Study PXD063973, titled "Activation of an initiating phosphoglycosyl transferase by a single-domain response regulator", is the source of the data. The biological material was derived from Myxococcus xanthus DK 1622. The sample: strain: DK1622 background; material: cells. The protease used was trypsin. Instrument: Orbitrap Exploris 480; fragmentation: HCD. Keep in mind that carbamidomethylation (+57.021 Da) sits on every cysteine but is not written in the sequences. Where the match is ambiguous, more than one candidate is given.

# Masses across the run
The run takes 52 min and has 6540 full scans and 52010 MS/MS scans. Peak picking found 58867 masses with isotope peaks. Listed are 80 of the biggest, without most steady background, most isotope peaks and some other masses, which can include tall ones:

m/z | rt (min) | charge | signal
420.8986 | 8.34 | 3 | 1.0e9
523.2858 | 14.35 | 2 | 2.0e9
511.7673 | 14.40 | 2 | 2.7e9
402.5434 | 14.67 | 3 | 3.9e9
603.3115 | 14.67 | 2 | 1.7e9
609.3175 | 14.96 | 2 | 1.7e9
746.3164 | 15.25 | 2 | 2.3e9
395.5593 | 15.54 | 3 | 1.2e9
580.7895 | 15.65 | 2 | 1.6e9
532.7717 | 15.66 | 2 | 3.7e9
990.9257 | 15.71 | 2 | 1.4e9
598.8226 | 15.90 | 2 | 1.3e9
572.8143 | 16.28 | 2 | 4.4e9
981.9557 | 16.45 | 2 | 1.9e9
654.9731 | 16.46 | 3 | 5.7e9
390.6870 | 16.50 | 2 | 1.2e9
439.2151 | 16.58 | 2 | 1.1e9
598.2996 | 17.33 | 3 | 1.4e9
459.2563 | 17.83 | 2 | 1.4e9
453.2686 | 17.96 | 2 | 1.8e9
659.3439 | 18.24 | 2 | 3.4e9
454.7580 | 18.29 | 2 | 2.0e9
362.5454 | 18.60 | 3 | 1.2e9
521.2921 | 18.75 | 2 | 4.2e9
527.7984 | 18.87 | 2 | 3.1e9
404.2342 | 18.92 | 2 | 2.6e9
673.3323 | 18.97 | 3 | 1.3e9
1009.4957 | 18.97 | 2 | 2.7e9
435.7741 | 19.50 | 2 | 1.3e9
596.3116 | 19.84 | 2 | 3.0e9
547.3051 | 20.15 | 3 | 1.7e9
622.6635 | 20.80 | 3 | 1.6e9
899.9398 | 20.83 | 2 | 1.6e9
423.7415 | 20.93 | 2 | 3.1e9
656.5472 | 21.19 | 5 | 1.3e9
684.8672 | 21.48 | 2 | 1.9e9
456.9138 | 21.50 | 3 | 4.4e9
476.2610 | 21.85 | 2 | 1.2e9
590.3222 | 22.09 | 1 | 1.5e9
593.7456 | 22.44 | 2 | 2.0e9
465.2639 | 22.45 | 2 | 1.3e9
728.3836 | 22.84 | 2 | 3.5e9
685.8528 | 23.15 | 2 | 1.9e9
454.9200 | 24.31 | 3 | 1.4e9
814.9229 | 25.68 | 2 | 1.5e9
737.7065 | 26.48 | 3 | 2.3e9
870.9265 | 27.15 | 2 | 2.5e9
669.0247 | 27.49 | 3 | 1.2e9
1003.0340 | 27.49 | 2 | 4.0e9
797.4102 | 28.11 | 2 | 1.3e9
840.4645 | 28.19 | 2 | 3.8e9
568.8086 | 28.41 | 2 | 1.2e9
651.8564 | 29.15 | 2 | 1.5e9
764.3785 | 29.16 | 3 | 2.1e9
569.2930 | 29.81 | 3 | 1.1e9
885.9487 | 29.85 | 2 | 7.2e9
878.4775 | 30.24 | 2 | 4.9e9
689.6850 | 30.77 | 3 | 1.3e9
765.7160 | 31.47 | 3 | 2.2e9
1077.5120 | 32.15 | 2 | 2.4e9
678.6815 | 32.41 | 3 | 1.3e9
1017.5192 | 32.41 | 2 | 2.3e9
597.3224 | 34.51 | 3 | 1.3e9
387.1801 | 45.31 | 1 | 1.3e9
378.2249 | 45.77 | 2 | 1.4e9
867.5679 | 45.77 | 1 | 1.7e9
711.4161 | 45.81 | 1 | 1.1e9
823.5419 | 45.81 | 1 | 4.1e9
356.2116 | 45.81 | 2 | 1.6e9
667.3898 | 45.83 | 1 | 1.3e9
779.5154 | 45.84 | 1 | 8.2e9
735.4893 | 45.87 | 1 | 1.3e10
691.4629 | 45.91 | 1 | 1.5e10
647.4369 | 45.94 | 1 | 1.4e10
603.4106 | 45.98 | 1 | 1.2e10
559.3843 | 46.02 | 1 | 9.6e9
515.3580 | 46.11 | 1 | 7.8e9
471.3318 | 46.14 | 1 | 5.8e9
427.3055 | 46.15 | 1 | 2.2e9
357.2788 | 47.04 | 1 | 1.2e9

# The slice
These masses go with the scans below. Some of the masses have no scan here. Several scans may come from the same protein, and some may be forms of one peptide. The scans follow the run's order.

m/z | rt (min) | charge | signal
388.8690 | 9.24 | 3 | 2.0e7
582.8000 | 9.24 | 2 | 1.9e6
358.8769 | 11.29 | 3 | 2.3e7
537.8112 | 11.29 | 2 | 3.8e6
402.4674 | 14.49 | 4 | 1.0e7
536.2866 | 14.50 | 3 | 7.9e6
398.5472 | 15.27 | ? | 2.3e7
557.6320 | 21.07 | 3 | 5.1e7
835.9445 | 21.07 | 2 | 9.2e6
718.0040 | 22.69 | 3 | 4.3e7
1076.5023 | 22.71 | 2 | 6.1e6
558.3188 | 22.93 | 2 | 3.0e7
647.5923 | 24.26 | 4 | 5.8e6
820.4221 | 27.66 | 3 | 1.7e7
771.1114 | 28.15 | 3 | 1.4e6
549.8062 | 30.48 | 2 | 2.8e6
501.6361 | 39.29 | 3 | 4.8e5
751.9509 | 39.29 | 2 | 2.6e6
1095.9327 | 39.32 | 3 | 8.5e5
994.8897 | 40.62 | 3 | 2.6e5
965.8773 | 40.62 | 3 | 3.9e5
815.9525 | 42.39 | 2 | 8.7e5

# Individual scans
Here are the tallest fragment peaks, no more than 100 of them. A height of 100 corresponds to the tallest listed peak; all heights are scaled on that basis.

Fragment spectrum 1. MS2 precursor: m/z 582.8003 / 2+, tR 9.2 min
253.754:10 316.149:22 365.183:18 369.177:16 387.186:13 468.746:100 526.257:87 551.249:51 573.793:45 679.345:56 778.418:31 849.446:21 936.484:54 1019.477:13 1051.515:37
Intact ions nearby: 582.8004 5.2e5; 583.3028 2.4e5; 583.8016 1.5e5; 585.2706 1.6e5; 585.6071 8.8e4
Best hit: IDSAVKGEMSK (prob. 99%)
Fragment ions:
mz,ion
468.75,y9++
526.26,y10++
679.35,y6
936.48,y9
551.25,y5
573.79,precursor-H2O++
1051.52,y10
778.42,y7
316.15,b3
849.45,y8
365.18,y3
369.18,b4-H2O
387.19,b4

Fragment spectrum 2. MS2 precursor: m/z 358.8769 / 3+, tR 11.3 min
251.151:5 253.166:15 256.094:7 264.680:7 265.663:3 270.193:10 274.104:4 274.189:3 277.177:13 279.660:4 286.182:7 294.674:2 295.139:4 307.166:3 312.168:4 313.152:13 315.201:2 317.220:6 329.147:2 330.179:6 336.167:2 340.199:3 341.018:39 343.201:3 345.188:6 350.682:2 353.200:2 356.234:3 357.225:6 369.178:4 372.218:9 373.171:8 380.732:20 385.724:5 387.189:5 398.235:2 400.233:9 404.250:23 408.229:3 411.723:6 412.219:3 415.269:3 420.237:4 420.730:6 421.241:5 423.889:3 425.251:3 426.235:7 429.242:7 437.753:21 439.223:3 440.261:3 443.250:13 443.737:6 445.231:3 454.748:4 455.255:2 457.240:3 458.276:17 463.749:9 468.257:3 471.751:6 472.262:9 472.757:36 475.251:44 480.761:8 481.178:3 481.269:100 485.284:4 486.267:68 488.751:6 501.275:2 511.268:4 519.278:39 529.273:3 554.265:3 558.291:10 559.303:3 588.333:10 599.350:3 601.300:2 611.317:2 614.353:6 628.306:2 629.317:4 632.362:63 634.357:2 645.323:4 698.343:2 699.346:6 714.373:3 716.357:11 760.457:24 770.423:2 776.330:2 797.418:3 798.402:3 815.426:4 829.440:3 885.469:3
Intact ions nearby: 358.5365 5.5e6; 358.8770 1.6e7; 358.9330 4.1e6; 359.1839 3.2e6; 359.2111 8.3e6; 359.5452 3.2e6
Best hit: LSNKIDSAVK (prob. 99%)
Fragment ions:
mz,ion
481.27,y9++
632.36,y6
519.28,y5
472.76,y9-NH3++
760.46,y7
404.25,y4
437.75,y8++
380.73,y7++
372.22,y7-NH3++
472.26,y9-H2O++
373.17,int(DSAV)
256.09,int(DSA-H2O)
429.24,y8-NH3++
426.24,b4-NH3
614.35,y6-H2O
330.18,int(SNK)
317.22,y3
387.19,int(IDSA)
274.10,int(DSA)
312.17,int(SNK-H2O)
425.25,b4-H2O
829.44,b8
353.20,precursor-NH3+++
Probable co-eluting peptide: LRSEIDNVK, 3+, precursor 358.54. Ions: b2 270.19, b3 357.23, y4 475.25, b4 486.27, y5 588.33, b5 599.35, b6 714.37

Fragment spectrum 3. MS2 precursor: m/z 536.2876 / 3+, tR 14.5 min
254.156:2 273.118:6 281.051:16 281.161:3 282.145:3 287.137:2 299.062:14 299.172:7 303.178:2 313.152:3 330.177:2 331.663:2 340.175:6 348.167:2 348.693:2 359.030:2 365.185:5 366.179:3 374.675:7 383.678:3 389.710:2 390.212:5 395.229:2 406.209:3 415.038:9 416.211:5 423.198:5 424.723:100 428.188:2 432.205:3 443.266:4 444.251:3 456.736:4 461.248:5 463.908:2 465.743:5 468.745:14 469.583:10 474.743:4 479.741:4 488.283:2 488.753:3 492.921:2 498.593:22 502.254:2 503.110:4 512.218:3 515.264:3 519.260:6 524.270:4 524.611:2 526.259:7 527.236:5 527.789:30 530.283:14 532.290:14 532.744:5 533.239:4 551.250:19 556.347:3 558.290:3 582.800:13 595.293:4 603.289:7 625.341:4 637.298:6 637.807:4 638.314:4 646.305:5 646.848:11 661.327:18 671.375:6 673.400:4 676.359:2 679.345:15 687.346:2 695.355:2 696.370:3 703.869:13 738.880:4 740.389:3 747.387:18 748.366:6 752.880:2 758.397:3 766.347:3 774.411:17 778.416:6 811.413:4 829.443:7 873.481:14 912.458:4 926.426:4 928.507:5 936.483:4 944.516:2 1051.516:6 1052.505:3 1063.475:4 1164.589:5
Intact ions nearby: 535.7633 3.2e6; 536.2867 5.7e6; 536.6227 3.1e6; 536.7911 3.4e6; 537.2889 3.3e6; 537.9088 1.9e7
Against scan 1, this peptide measures about 442.25 Da heavier. Recurring here: that scan's y3, y5, y6, y7, y9, y9++, y10 and y10++. Moved by the same mass: scan 1's b4 to 829.44 (b8 here).
Best hit: LSNKIDSAVKGEMSK (prob. 99%)
Fragment ions:
mz,ion
498.59,y14+++
551.25,y5
747.39,y14++
679.35,y6
530.28,precursor-H2O+++
468.75,y9++
582.80,y11++
703.87,y13++
646.85,y12++
469.58,y13+++
829.44,b8
526.26,y10++
671.38,b6
1051.52,y10
340.18,y6++
778.42,y7
1164.59,y11
365.19,y3
928.51,b9
533.24,y5-H2O
443.27,b4
936.48,y9
740.39,b7-H2O
556.35,b5
389.71,y7++
331.66,y6-NH3++
330.18,int(SNK)
695.36,y13-NH3++
Probable co-eluting peptide: QAVLEAASGAR, 2+, precursor 536.79. Ions: b3 299.17, y3 303.18, y4 390.21, y5 461.25, y7 661.33, y8 774.41, y9 873.48, y10 944.52

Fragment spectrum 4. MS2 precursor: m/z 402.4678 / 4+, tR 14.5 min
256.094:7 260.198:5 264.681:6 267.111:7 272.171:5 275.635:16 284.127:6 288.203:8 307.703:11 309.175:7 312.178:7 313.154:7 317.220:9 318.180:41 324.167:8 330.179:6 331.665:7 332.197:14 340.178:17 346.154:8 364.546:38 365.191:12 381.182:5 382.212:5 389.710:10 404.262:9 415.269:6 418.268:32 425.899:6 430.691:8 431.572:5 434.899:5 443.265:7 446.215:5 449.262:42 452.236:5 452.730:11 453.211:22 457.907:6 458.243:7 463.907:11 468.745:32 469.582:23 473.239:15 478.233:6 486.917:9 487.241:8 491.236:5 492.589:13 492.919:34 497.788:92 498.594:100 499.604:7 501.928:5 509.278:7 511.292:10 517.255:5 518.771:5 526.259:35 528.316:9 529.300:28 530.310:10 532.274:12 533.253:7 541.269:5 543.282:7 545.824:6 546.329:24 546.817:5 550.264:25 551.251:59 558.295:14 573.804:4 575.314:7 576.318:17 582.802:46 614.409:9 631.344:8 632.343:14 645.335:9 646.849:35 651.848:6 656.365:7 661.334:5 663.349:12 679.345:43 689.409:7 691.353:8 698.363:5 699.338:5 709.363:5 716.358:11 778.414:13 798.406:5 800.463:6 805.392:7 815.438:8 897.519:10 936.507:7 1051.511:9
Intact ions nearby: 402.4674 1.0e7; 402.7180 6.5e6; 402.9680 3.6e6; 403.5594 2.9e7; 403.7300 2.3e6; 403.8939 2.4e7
The same neutral mass as scan 3, at another charge and at about the same time. Shared peaks include scan 3's y7++, y9++, y10, y10++, y11++, y12++, y13+++ and y14+++.
Best hit: LSNKIDSAVKGEMSK (prob. 99%)
Fragment ions:
mz,ion
498.59,y14+++
551.25,y5
582.80,y11++
679.35,y6
526.26,y10++
646.85,y12++
468.75,y9++
469.58,y13+++
340.18,y6++
778.41,y7
389.71,y7++
1051.51,y10
443.27,b4
331.67,y6-NH3++
330.18,int(SNK)
415.27,a4
431.57,y12+++
661.33,y6-H2O
517.26,y10-H2O++

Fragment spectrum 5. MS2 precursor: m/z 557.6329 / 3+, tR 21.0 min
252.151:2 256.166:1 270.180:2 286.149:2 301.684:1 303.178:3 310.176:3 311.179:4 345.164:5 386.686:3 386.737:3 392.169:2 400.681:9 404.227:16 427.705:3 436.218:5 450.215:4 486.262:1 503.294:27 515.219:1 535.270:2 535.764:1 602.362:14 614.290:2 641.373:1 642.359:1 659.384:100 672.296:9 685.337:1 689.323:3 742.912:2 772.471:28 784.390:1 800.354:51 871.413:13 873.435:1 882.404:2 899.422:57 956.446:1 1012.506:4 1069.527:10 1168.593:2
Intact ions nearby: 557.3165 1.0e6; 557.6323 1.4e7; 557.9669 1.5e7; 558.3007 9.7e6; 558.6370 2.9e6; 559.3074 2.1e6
Best hit: DAVRDDQVIGVVTQR (prob. 99%)
Fragment ions:
mz,ion
659.38,y6
899.42,b8
800.35,b7
772.47,y7
503.29,y4
404.23,y3
602.36,y5
1069.53,b10
672.30,b6
400.68,b7++
1012.51,b9
450.22,b8++
386.74,y7++
303.18,y2
252.15,y4++
286.15,y2-NH3
535.27,b10++
742.91,y13++
270.18,int(VIG)
882.40,b8-NH3
1168.59,b11
392.17,b7-NH3++
642.36,y6-NH3
515.22,int(RDDQ)
641.37,y6-H2O
486.26,y4-NH3
301.68,y5++
256.17,int(GVV)

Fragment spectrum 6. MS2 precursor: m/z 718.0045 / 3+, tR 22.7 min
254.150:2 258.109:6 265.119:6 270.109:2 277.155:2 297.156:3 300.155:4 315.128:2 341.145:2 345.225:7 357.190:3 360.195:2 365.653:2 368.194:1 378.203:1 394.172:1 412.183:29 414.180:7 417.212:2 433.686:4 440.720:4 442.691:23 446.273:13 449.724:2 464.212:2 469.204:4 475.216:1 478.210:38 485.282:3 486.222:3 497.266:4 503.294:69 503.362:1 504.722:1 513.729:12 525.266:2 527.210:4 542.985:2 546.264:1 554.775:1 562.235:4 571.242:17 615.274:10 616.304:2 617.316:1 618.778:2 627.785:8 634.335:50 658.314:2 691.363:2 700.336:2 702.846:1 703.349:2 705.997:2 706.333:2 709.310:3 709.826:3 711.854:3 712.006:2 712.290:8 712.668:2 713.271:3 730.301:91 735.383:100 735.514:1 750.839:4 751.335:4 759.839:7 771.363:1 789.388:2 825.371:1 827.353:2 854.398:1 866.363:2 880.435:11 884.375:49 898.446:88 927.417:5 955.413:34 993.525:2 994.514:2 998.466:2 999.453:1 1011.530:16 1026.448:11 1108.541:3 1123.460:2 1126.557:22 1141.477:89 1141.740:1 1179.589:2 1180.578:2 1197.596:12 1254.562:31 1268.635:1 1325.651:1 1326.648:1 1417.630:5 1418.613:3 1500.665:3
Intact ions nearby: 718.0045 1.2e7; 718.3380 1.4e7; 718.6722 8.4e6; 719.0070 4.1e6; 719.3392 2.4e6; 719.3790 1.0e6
Best hit: RAEEEDPGAADLYTMGTVAR (prob. 99%)
Fragment ions:
mz,ion
735.38,y7
730.30,b6
1141.48,b11
898.45,y8
503.29,y5
634.34,y6
884.38,b8
478.21,b9++
955.41,b9
1254.56,b12
412.18,int(PGAAD)
442.69,b8++
1126.56,y10
571.24,b11++
1011.53,y9
446.27,y4
1197.60,y11
513.73,b10++
1026.45,b10
880.44,y8-H2O
615.27,b5
712.29,b6-H2O
627.79,b12++
414.18,b7++
759.84,b14++
345.23,y3
258.11,int(AAD)
265.12,int(YT)
1417.63,b13
927.42,a9
440.72,y8-H2O++
433.69,b8-H2O++
751.34,b14-H2O++ isotope
750.84,b14-H2O++
469.20,b4-NH3
300.16,int(ADL)
497.27,y9-H2O++
562.24,b11-H2O++
1108.54,y10-H2O
713.27,b6-NH3
297.16,int(PGAA)
709.31,b13++
711.85,y14++
357.19,b3
1500.67,b14-H2O
485.28,y5-H2O
827.35,b7
993.53,y9-H2O
712.01,precursor-H2O+++
1179.59,y11-H2O
449.72,y8++
360.20,int(LYT-H2O)
270.11,int(DPG)
277.16,int(LY)
866.36,b8-H2O
341.15,int(DPGA)
618.78,b12-H2O++
1180.58,y11-NH3
703.35,y14-NH3++
315.13,int(GAAD)
525.27,int(PGAADL)
1123.46,b11-H2O
365.65,b6++
378.20,int(LYT)
504.72,b10-H2O++
1326.65,y13 isotope
1268.64,y12
702.85,y14-H2O++
1325.65,y13
368.19,y7++
554.78,y10-H2O++

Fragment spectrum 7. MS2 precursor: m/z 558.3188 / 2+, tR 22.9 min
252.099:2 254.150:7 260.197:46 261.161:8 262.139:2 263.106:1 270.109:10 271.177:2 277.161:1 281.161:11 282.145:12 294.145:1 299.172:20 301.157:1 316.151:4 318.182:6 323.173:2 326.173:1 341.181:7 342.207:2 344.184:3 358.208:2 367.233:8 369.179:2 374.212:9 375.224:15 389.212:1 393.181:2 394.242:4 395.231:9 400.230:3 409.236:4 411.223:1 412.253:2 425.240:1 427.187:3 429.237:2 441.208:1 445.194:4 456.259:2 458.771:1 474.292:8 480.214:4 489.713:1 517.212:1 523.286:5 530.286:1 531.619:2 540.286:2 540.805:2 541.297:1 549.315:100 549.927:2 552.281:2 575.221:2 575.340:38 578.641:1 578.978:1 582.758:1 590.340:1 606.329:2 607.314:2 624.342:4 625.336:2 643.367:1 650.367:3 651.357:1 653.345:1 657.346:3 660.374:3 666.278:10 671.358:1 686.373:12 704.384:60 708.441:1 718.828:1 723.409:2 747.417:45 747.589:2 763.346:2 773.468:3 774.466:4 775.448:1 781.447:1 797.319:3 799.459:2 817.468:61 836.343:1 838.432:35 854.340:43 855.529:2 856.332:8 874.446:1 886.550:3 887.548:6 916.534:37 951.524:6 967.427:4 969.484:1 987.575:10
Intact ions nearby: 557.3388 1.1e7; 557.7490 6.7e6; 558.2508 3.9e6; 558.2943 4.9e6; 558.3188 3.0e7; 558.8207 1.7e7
Best hit: QAVLETVDLK (prob. 99%)
Fragment ions:
mz,ion
549.32,precursor-H2O++
817.47,y7
704.38,y6
260.20,y2
575.34,y5
916.53,y8
838.43,b8-H2O
299.17,b3
375.22,y3
282.15,b3-NH3
686.37,y6-H2O
281.16,b3-H2O
987.58,y9
395.23,b4-NH3
474.29,y4
951.52,b9-H2O
523.29,b5-H2O
316.15,int(TVD)
394.24,b4-H2O
624.34,b6-H2O
409.24,y7++
445.19,int(ETVD)
344.18,y6-NH3++
400.23,y7-H2O++
799.46,y7-H2O
723.41,b7-H2O
412.25,b4
429.24,int(TVDL)
271.18,a3
541.30,b5
458.77,y8++
Probable co-eluting peptide: FLGMGESMDK, 2+, precursor 557.75. Ions: b2 261.16, y2 262.14, b3 318.18, y3 393.18, y4 480.21, y6 666.28, y7 797.32, y8 854.34, y9 967.43

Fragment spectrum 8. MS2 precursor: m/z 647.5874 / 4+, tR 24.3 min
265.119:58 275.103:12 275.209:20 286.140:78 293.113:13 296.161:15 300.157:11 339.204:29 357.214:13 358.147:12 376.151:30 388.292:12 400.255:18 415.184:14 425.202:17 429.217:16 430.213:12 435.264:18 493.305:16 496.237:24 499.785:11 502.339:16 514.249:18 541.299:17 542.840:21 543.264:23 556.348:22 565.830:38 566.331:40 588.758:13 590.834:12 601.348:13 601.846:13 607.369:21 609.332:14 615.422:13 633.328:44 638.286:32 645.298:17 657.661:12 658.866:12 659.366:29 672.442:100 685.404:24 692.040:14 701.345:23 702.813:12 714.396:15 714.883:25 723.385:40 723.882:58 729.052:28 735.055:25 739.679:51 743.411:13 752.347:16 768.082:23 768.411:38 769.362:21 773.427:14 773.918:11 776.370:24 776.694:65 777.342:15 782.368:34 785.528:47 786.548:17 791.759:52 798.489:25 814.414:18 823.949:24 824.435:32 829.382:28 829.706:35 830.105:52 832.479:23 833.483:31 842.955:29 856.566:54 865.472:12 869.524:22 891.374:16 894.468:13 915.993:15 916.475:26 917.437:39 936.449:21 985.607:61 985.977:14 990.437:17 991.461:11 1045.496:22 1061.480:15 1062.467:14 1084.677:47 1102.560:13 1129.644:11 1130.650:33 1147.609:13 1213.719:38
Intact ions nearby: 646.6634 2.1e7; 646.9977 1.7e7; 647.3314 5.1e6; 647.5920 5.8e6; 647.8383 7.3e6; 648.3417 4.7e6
Best hit: VDAVEDKTSSENVEVEALGINLKK (prob. 90%)
Fragment ions:
mz,ion
672.44,y6
286.14,b3
985.61,y9
856.57,y8
791.76,y22+++
830.11,y23+++
785.53,y7
1084.68,y10
1213.72,y11
768.41,y21+++ isotope
638.29,b12++
735.06,y20+++
496.24,b5-H2O
768.08,y21+++
607.37,y11++
542.84,y10++
275.21,y2
514.25,b5
814.41,b23+++
752.35,b14++
493.31,y9++
502.34,y4
915.99,y17++
415.18,int(DAVE)
692.04,y19+++
615.42,y5
865.47,y16++
388.29,y3
300.16,int(AVE)

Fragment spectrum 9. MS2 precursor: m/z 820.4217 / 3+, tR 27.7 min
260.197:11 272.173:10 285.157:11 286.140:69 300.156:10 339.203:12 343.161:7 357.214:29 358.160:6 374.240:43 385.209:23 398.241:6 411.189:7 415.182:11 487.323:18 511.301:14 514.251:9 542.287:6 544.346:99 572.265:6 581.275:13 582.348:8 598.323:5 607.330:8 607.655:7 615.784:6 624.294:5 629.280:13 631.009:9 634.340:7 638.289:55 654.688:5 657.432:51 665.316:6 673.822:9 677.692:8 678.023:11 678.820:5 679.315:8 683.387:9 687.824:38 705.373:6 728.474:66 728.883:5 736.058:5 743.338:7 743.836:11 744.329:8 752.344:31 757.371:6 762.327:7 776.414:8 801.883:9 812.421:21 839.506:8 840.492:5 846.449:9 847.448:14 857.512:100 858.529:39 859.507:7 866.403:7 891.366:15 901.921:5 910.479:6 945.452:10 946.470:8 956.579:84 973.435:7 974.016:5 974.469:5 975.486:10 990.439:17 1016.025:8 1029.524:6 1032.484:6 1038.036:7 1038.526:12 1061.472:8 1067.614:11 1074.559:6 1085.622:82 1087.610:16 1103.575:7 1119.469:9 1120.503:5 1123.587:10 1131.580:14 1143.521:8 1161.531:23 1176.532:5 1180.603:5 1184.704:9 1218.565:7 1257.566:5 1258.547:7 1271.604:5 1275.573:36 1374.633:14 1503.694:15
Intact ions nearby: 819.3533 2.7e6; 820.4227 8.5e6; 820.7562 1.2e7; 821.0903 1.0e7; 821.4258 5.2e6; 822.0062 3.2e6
Against scan 8, this peptide measures about 128.08 Da lighter. Shared peaks include that scan's b3, b5, b12++ and b14++. Moved by the same mass: scan 8's y8 to 728.47 (y7 here), y9 to 857.51 (y8 here), y10 to 956.58 (y9 here), y11 to 1085.62 (y10 here).
Best hit: VDAVEDKTSSENVEVEALGINLK (prob. 99%)
Fragment ions:
mz,ion
857.51,y8
544.35,y5
956.58,y9
1085.62,y10
286.14,b3
728.47,y7
638.29,b12++
657.43,y6
374.24,y3
687.82,b13++
1275.57,b12
752.34,b14++
357.21,y3-NH3
1161.53,b11
385.21,b4
487.32,y4
1503.69,b14
1374.63,b13
629.28,b6
581.28,b11++
285.16,int(GIN)
260.20,y2
1067.61,y10-H2O
415.18,int(DAVE)
743.84,b14-NH3++
945.45,b9
300.16,int(AVE)
514.25,b5
801.88,b15++
1184.70,y11
679.32,b13-NH3++
1143.52,b11-H2O
839.51,y8-H2O
1258.55,b12-NH3
866.40,b16++
1038.04,y19++
743.34,b14-H2O++
343.16,int(ENV)
1032.48,b10
572.27,b11-H2O++
757.37,b7
398.24,int(LGIN)
358.16,int(EVE)
1029.52,y19-NH3++
678.82,b13-H2O++
1257.57,b12-H2O
901.92,b17++
1180.60,y22++
840.49,y8-NH3
Probable co-eluting peptide: RGQGPETTIVHHAAPAPVAASVGVEYTAPAAPR, 4+, precursor 820.43. Ions: y2 272.17, y5 511.30, y7 683.39, y8 846.45, y9 975.49, y10 1074.56, y11 1131.58

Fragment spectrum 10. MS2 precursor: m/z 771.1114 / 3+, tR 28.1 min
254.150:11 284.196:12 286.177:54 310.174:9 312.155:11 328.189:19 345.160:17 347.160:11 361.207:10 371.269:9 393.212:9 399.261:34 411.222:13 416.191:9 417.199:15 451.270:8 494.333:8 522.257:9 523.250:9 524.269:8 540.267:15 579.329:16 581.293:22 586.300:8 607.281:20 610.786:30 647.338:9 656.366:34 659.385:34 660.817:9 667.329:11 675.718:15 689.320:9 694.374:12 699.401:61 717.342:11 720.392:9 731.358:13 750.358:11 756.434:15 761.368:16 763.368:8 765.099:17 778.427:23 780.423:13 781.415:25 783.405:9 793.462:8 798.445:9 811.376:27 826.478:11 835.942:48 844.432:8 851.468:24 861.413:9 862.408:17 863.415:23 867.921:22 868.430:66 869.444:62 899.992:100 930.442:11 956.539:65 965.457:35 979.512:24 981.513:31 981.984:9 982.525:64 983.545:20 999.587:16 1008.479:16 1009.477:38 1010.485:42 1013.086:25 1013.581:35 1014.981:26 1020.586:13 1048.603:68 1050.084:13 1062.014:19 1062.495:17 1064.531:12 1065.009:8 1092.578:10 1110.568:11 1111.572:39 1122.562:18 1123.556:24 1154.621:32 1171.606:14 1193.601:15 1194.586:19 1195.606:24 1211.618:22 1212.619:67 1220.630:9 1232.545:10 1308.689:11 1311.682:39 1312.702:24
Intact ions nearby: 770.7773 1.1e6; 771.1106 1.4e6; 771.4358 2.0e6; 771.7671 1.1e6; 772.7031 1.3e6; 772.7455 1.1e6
Best hit: TIALIKDAVRDDQVIGVVTQR with an M+1 precursor (prob. 90%)
Fragment ions:
mz,ion
899.99,y16++
1048.60,y19++
1212.62,y11-NH3
956.54,y17++
699.40,y19+++
286.18,b3
835.94,y15++
1013.58,y18++ isotope
399.26,b4
659.39,y6
656.37,b12++
1013.09,y18++
778.43,y14++
1211.62,y11-H2O
765.10,precursor-NH3+++
999.59,y9
675.72,y18+++
826.48,b15++
720.39,b13++
371.27,a4
494.33,b5-H2O

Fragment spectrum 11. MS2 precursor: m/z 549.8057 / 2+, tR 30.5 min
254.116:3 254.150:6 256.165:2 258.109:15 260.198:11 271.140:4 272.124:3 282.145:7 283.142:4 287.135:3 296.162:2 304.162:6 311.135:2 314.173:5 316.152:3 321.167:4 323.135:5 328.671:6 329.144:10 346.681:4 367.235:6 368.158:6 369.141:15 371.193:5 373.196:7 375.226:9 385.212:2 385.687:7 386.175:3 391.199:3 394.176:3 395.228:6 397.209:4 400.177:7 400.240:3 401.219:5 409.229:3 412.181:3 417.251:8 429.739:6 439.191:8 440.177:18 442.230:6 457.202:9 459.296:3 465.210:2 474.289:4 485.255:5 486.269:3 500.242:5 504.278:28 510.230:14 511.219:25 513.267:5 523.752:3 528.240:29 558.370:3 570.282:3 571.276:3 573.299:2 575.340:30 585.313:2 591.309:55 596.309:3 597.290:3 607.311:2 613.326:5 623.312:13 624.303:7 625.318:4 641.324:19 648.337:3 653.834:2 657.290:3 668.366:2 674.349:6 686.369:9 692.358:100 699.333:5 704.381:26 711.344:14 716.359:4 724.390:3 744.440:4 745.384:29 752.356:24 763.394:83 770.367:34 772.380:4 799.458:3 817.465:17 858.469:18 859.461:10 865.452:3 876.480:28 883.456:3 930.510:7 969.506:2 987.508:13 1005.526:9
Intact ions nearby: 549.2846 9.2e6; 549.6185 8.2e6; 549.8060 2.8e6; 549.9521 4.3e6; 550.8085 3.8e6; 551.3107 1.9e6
Against scan 7, the neutral mass is about 17.03 Da lighter. The peaks in common include that scan's y2, y3, y4, y5, y6 and y7. Moved by the same mass: scan 7's b3 to 282.15, b4 to 395.23.
Best hit: [Gln->pyro-Glu]-QAVLETVDLK (prob. 90%)
Fragment ions:
mz,ion
575.34,y5
704.38,y6
817.47,y7
260.20,y2
686.37,y6-H2O
375.23,y3
282.15,b3
367.24,a4
254.15,a3
395.23,b4
474.29,y4
625.32,b6
724.39,b7
799.46,y7-H2O
607.31,b6-H2O
Probable co-eluting peptide: QAADAALELATSSLER, 3+, precursor 549.28. Ions: b3 271.14, y2 304.16, b5 457.20, y4 504.28, b6 528.24, y5 591.31, b7 641.32, y6 692.36, y7 763.39, b8 770.37, y8 876.48, b9 883.46, y9 1005.53

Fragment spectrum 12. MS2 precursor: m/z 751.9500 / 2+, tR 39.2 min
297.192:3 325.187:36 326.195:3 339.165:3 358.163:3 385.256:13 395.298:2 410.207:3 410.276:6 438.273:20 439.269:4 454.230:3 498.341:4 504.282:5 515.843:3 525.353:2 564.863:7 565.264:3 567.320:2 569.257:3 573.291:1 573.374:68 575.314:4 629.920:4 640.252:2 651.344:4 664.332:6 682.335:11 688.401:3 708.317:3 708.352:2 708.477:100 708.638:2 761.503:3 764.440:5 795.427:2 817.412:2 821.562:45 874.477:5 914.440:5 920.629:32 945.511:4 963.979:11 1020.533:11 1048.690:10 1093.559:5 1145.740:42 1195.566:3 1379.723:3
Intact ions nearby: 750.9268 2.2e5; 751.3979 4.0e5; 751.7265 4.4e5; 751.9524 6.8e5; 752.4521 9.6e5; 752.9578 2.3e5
Best hit: EDIPQVLPILPLR (prob. 99%)
Fragment ions:
mz,ion
708.48,y6
573.37,y10++
821.56,y7
1145.74,y10
325.19,int(PQV)
920.63,y8
438.27,int(IPQV)
385.26,y3
682.34,b6
1048.69,y9
564.86,y10-NH3++
664.33,b6-H2O
498.34,y4
629.92,y11++
358.16,b3
454.23,int(DIPQ)
565.26,b5-H2O
795.43,b7

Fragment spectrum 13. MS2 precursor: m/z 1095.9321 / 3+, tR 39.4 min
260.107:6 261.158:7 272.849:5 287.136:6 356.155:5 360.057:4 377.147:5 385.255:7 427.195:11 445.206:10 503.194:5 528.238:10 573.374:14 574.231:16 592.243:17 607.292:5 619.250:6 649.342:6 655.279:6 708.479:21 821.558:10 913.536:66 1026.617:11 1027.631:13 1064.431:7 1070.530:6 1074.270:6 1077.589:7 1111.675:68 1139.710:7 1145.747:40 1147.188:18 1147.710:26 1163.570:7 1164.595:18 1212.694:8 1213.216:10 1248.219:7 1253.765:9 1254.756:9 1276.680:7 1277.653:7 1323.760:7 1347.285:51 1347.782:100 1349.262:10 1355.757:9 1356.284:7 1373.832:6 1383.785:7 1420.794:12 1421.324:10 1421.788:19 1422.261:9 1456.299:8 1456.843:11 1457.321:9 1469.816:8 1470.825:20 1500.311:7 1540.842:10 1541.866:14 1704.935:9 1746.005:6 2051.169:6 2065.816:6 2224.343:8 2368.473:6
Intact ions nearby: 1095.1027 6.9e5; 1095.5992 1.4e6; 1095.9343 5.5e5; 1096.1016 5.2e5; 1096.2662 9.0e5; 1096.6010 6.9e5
Best hit: GSAASAM[Oxidation]PTAMAPPGLINKEDIPQVLPILPLR with an M+1 precursor (prob. 90%)
Fragment ions:
mz,ion
1347.78,y25++ isotope
1111.68,y20++
1347.29,y25++
1145.75,y10
708.48,y6
1147.19,y21++
592.24,b7
574.23,b7-H2O
573.37,y10++
1420.79,y26++
427.20,b6-H2O
445.21,b6
821.56,y7
528.24,b7-CH4SO
1212.69,y22++
1456.30,y27++
385.26,y3
1248.22,y23++
1373.83,y12
1070.53,b22++
287.14,b4
1074.27,precursor-CH4SO+++
356.16,b5-H2O
377.15,int(ASAM[Oxidation])

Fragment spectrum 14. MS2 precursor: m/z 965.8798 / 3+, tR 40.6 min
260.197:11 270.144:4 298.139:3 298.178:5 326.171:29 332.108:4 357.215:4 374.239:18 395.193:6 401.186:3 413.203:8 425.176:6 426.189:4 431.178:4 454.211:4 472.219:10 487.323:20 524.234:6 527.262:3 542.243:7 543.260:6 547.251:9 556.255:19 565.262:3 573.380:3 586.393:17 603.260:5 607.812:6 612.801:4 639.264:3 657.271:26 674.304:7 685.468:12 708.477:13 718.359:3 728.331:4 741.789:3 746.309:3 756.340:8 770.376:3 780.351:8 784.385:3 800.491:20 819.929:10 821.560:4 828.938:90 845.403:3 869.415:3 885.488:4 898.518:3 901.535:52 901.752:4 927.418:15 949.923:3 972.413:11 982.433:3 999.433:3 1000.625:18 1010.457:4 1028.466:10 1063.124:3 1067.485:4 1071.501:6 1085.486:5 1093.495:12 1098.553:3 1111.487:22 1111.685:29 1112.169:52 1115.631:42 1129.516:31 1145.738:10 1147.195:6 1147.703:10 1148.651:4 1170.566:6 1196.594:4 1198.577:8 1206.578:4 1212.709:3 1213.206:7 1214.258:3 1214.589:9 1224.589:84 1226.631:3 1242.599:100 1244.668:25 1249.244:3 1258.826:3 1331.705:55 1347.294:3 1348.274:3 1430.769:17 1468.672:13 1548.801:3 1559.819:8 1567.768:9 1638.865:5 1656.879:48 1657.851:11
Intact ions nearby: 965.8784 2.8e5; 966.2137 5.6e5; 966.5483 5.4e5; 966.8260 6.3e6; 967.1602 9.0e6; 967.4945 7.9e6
Compared with scan 12, this peptide measures about 1392.73 Da heavier. Recurring here: scan 12's y6, y7, y10 and y10++.
Best hit: AMPTAMAPPGLINKEDIPQVLPILPLR (prob. 65%)
Fragment ions:
mz,ion
1111.69,y20++
708.48,y6
1147.70,y21++ isotope
1145.74,y10
472.22,b5
1213.21,y22++ isotope
674.30,b7
1147.20,y21++
603.26,b6
454.21,b5-H2O
821.56,y7
573.38,y10++
898.52,y25+++
1258.83,y11
1347.29,y25++
1212.71,y22++
1063.12,y19++
401.19,b4

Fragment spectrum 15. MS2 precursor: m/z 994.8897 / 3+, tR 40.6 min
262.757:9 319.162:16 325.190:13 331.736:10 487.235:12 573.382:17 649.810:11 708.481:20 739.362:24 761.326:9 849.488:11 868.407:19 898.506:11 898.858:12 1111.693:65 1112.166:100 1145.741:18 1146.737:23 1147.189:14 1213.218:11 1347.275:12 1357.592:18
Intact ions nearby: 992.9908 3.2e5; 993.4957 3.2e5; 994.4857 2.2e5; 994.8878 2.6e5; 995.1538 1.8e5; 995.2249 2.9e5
Relative to scan 12, the neutral mass is about 1479.76 Da heavier. Shared peaks include that scan's y6, y10 and y10++.
Best hit: SAMPTAMAPPGLINKEDIPQVLPILPLR (prob. 60%)
Fragment ions:
mz,ion
1146.74,y10 isotope
708.48,y6
1145.74,y10
573.38,y10++
1147.19,y21++
1347.28,y25++
761.33,b8

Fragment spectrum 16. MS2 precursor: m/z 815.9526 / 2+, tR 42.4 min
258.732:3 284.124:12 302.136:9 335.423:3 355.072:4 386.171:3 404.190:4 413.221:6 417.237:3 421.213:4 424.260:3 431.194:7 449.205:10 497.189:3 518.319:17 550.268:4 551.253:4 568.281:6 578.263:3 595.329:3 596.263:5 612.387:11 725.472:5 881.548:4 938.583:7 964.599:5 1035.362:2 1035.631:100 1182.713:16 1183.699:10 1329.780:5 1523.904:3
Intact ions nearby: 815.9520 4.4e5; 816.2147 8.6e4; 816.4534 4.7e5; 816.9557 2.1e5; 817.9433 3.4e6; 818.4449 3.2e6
Best hit: N[Deamidated]SVFFPGGVLPLAVGR (prob. 85%)
Fragment ions:
mz,ion
1035.63,y11
518.32,y11++
1182.71,y12
284.12,b3-H2O
612.39,y6
449.21,b4
302.14,b3
431.19,b4-H2O
938.58,y10
568.28,a5
596.26,b5
1329.78,y13
725.47,y7
881.55,y9
421.21,a4
578.26,b5-H2O
424.26,int(PGGVL)

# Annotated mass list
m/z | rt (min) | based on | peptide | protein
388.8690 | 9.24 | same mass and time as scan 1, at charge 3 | IDSAVKGEMSK | lon2
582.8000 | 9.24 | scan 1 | IDSAVKGEMSK | lon2
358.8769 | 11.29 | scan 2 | LSNKIDSAVK | lon2
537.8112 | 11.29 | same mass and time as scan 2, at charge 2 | LSNKIDSAVK | lon2
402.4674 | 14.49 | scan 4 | LSNKIDSAVKGEMSK | lon2
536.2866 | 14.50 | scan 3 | LSNKIDSAVKGEMSK | lon2
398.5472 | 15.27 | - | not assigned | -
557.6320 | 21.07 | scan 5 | DAVRDDQVIGVVTQR | lon2
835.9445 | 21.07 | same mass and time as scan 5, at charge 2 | DAVRDDQVIGVVTQR | lon2
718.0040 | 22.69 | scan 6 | RAEEEDPGAADLYTMGTVAR | lon2
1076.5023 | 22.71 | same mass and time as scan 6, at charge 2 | RAEEEDPGAADLYTMGTVAR | lon2
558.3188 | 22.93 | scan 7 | QAVLETVDLK | lon2
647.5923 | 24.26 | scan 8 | VDAVEDKTSSENVEVEALGINLKK | lon2
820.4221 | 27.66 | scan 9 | VDAVEDKTSSENVEVEALGINLK | lon2
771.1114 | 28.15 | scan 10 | TIALIKDAVRDDQVIGVVTQR with an M+1 precursor | lon2
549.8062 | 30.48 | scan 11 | [Gln->pyro-Glu]-QAVLETVDLK | lon2
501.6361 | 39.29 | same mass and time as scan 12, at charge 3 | EDIPQVLPILPLR | lon2
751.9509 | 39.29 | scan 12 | EDIPQVLPILPLR | lon2
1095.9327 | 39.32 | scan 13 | GSAASAM[Oxidation]PTAMAPPGLINKEDIPQVLPILPLR with an M+1 precursor | lon2
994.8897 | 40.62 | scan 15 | SAMPTAMAPPGLINKEDIPQVLPILPLR (uncertain) | lon2, if the peptide is right
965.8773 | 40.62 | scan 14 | AMPTAMAPPGLINKEDIPQVLPILPLR (uncertain) | lon2, if the peptide is right
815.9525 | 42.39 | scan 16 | N[Deamidated]SVFFPGGVLPLAVGR | lon2

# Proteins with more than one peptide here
- Scans 1, 2, 3, 4, 5, 6, 7, 8, 9, 10, 11, 12, 13 and 16: 12 peptides of Lon protease 2 (lon2, P36774). These scans cover residues 8-55, 58-98, 136-159, 204-213 and 232-246 of its 827 residues. Scans 14 and 15 may belong here too.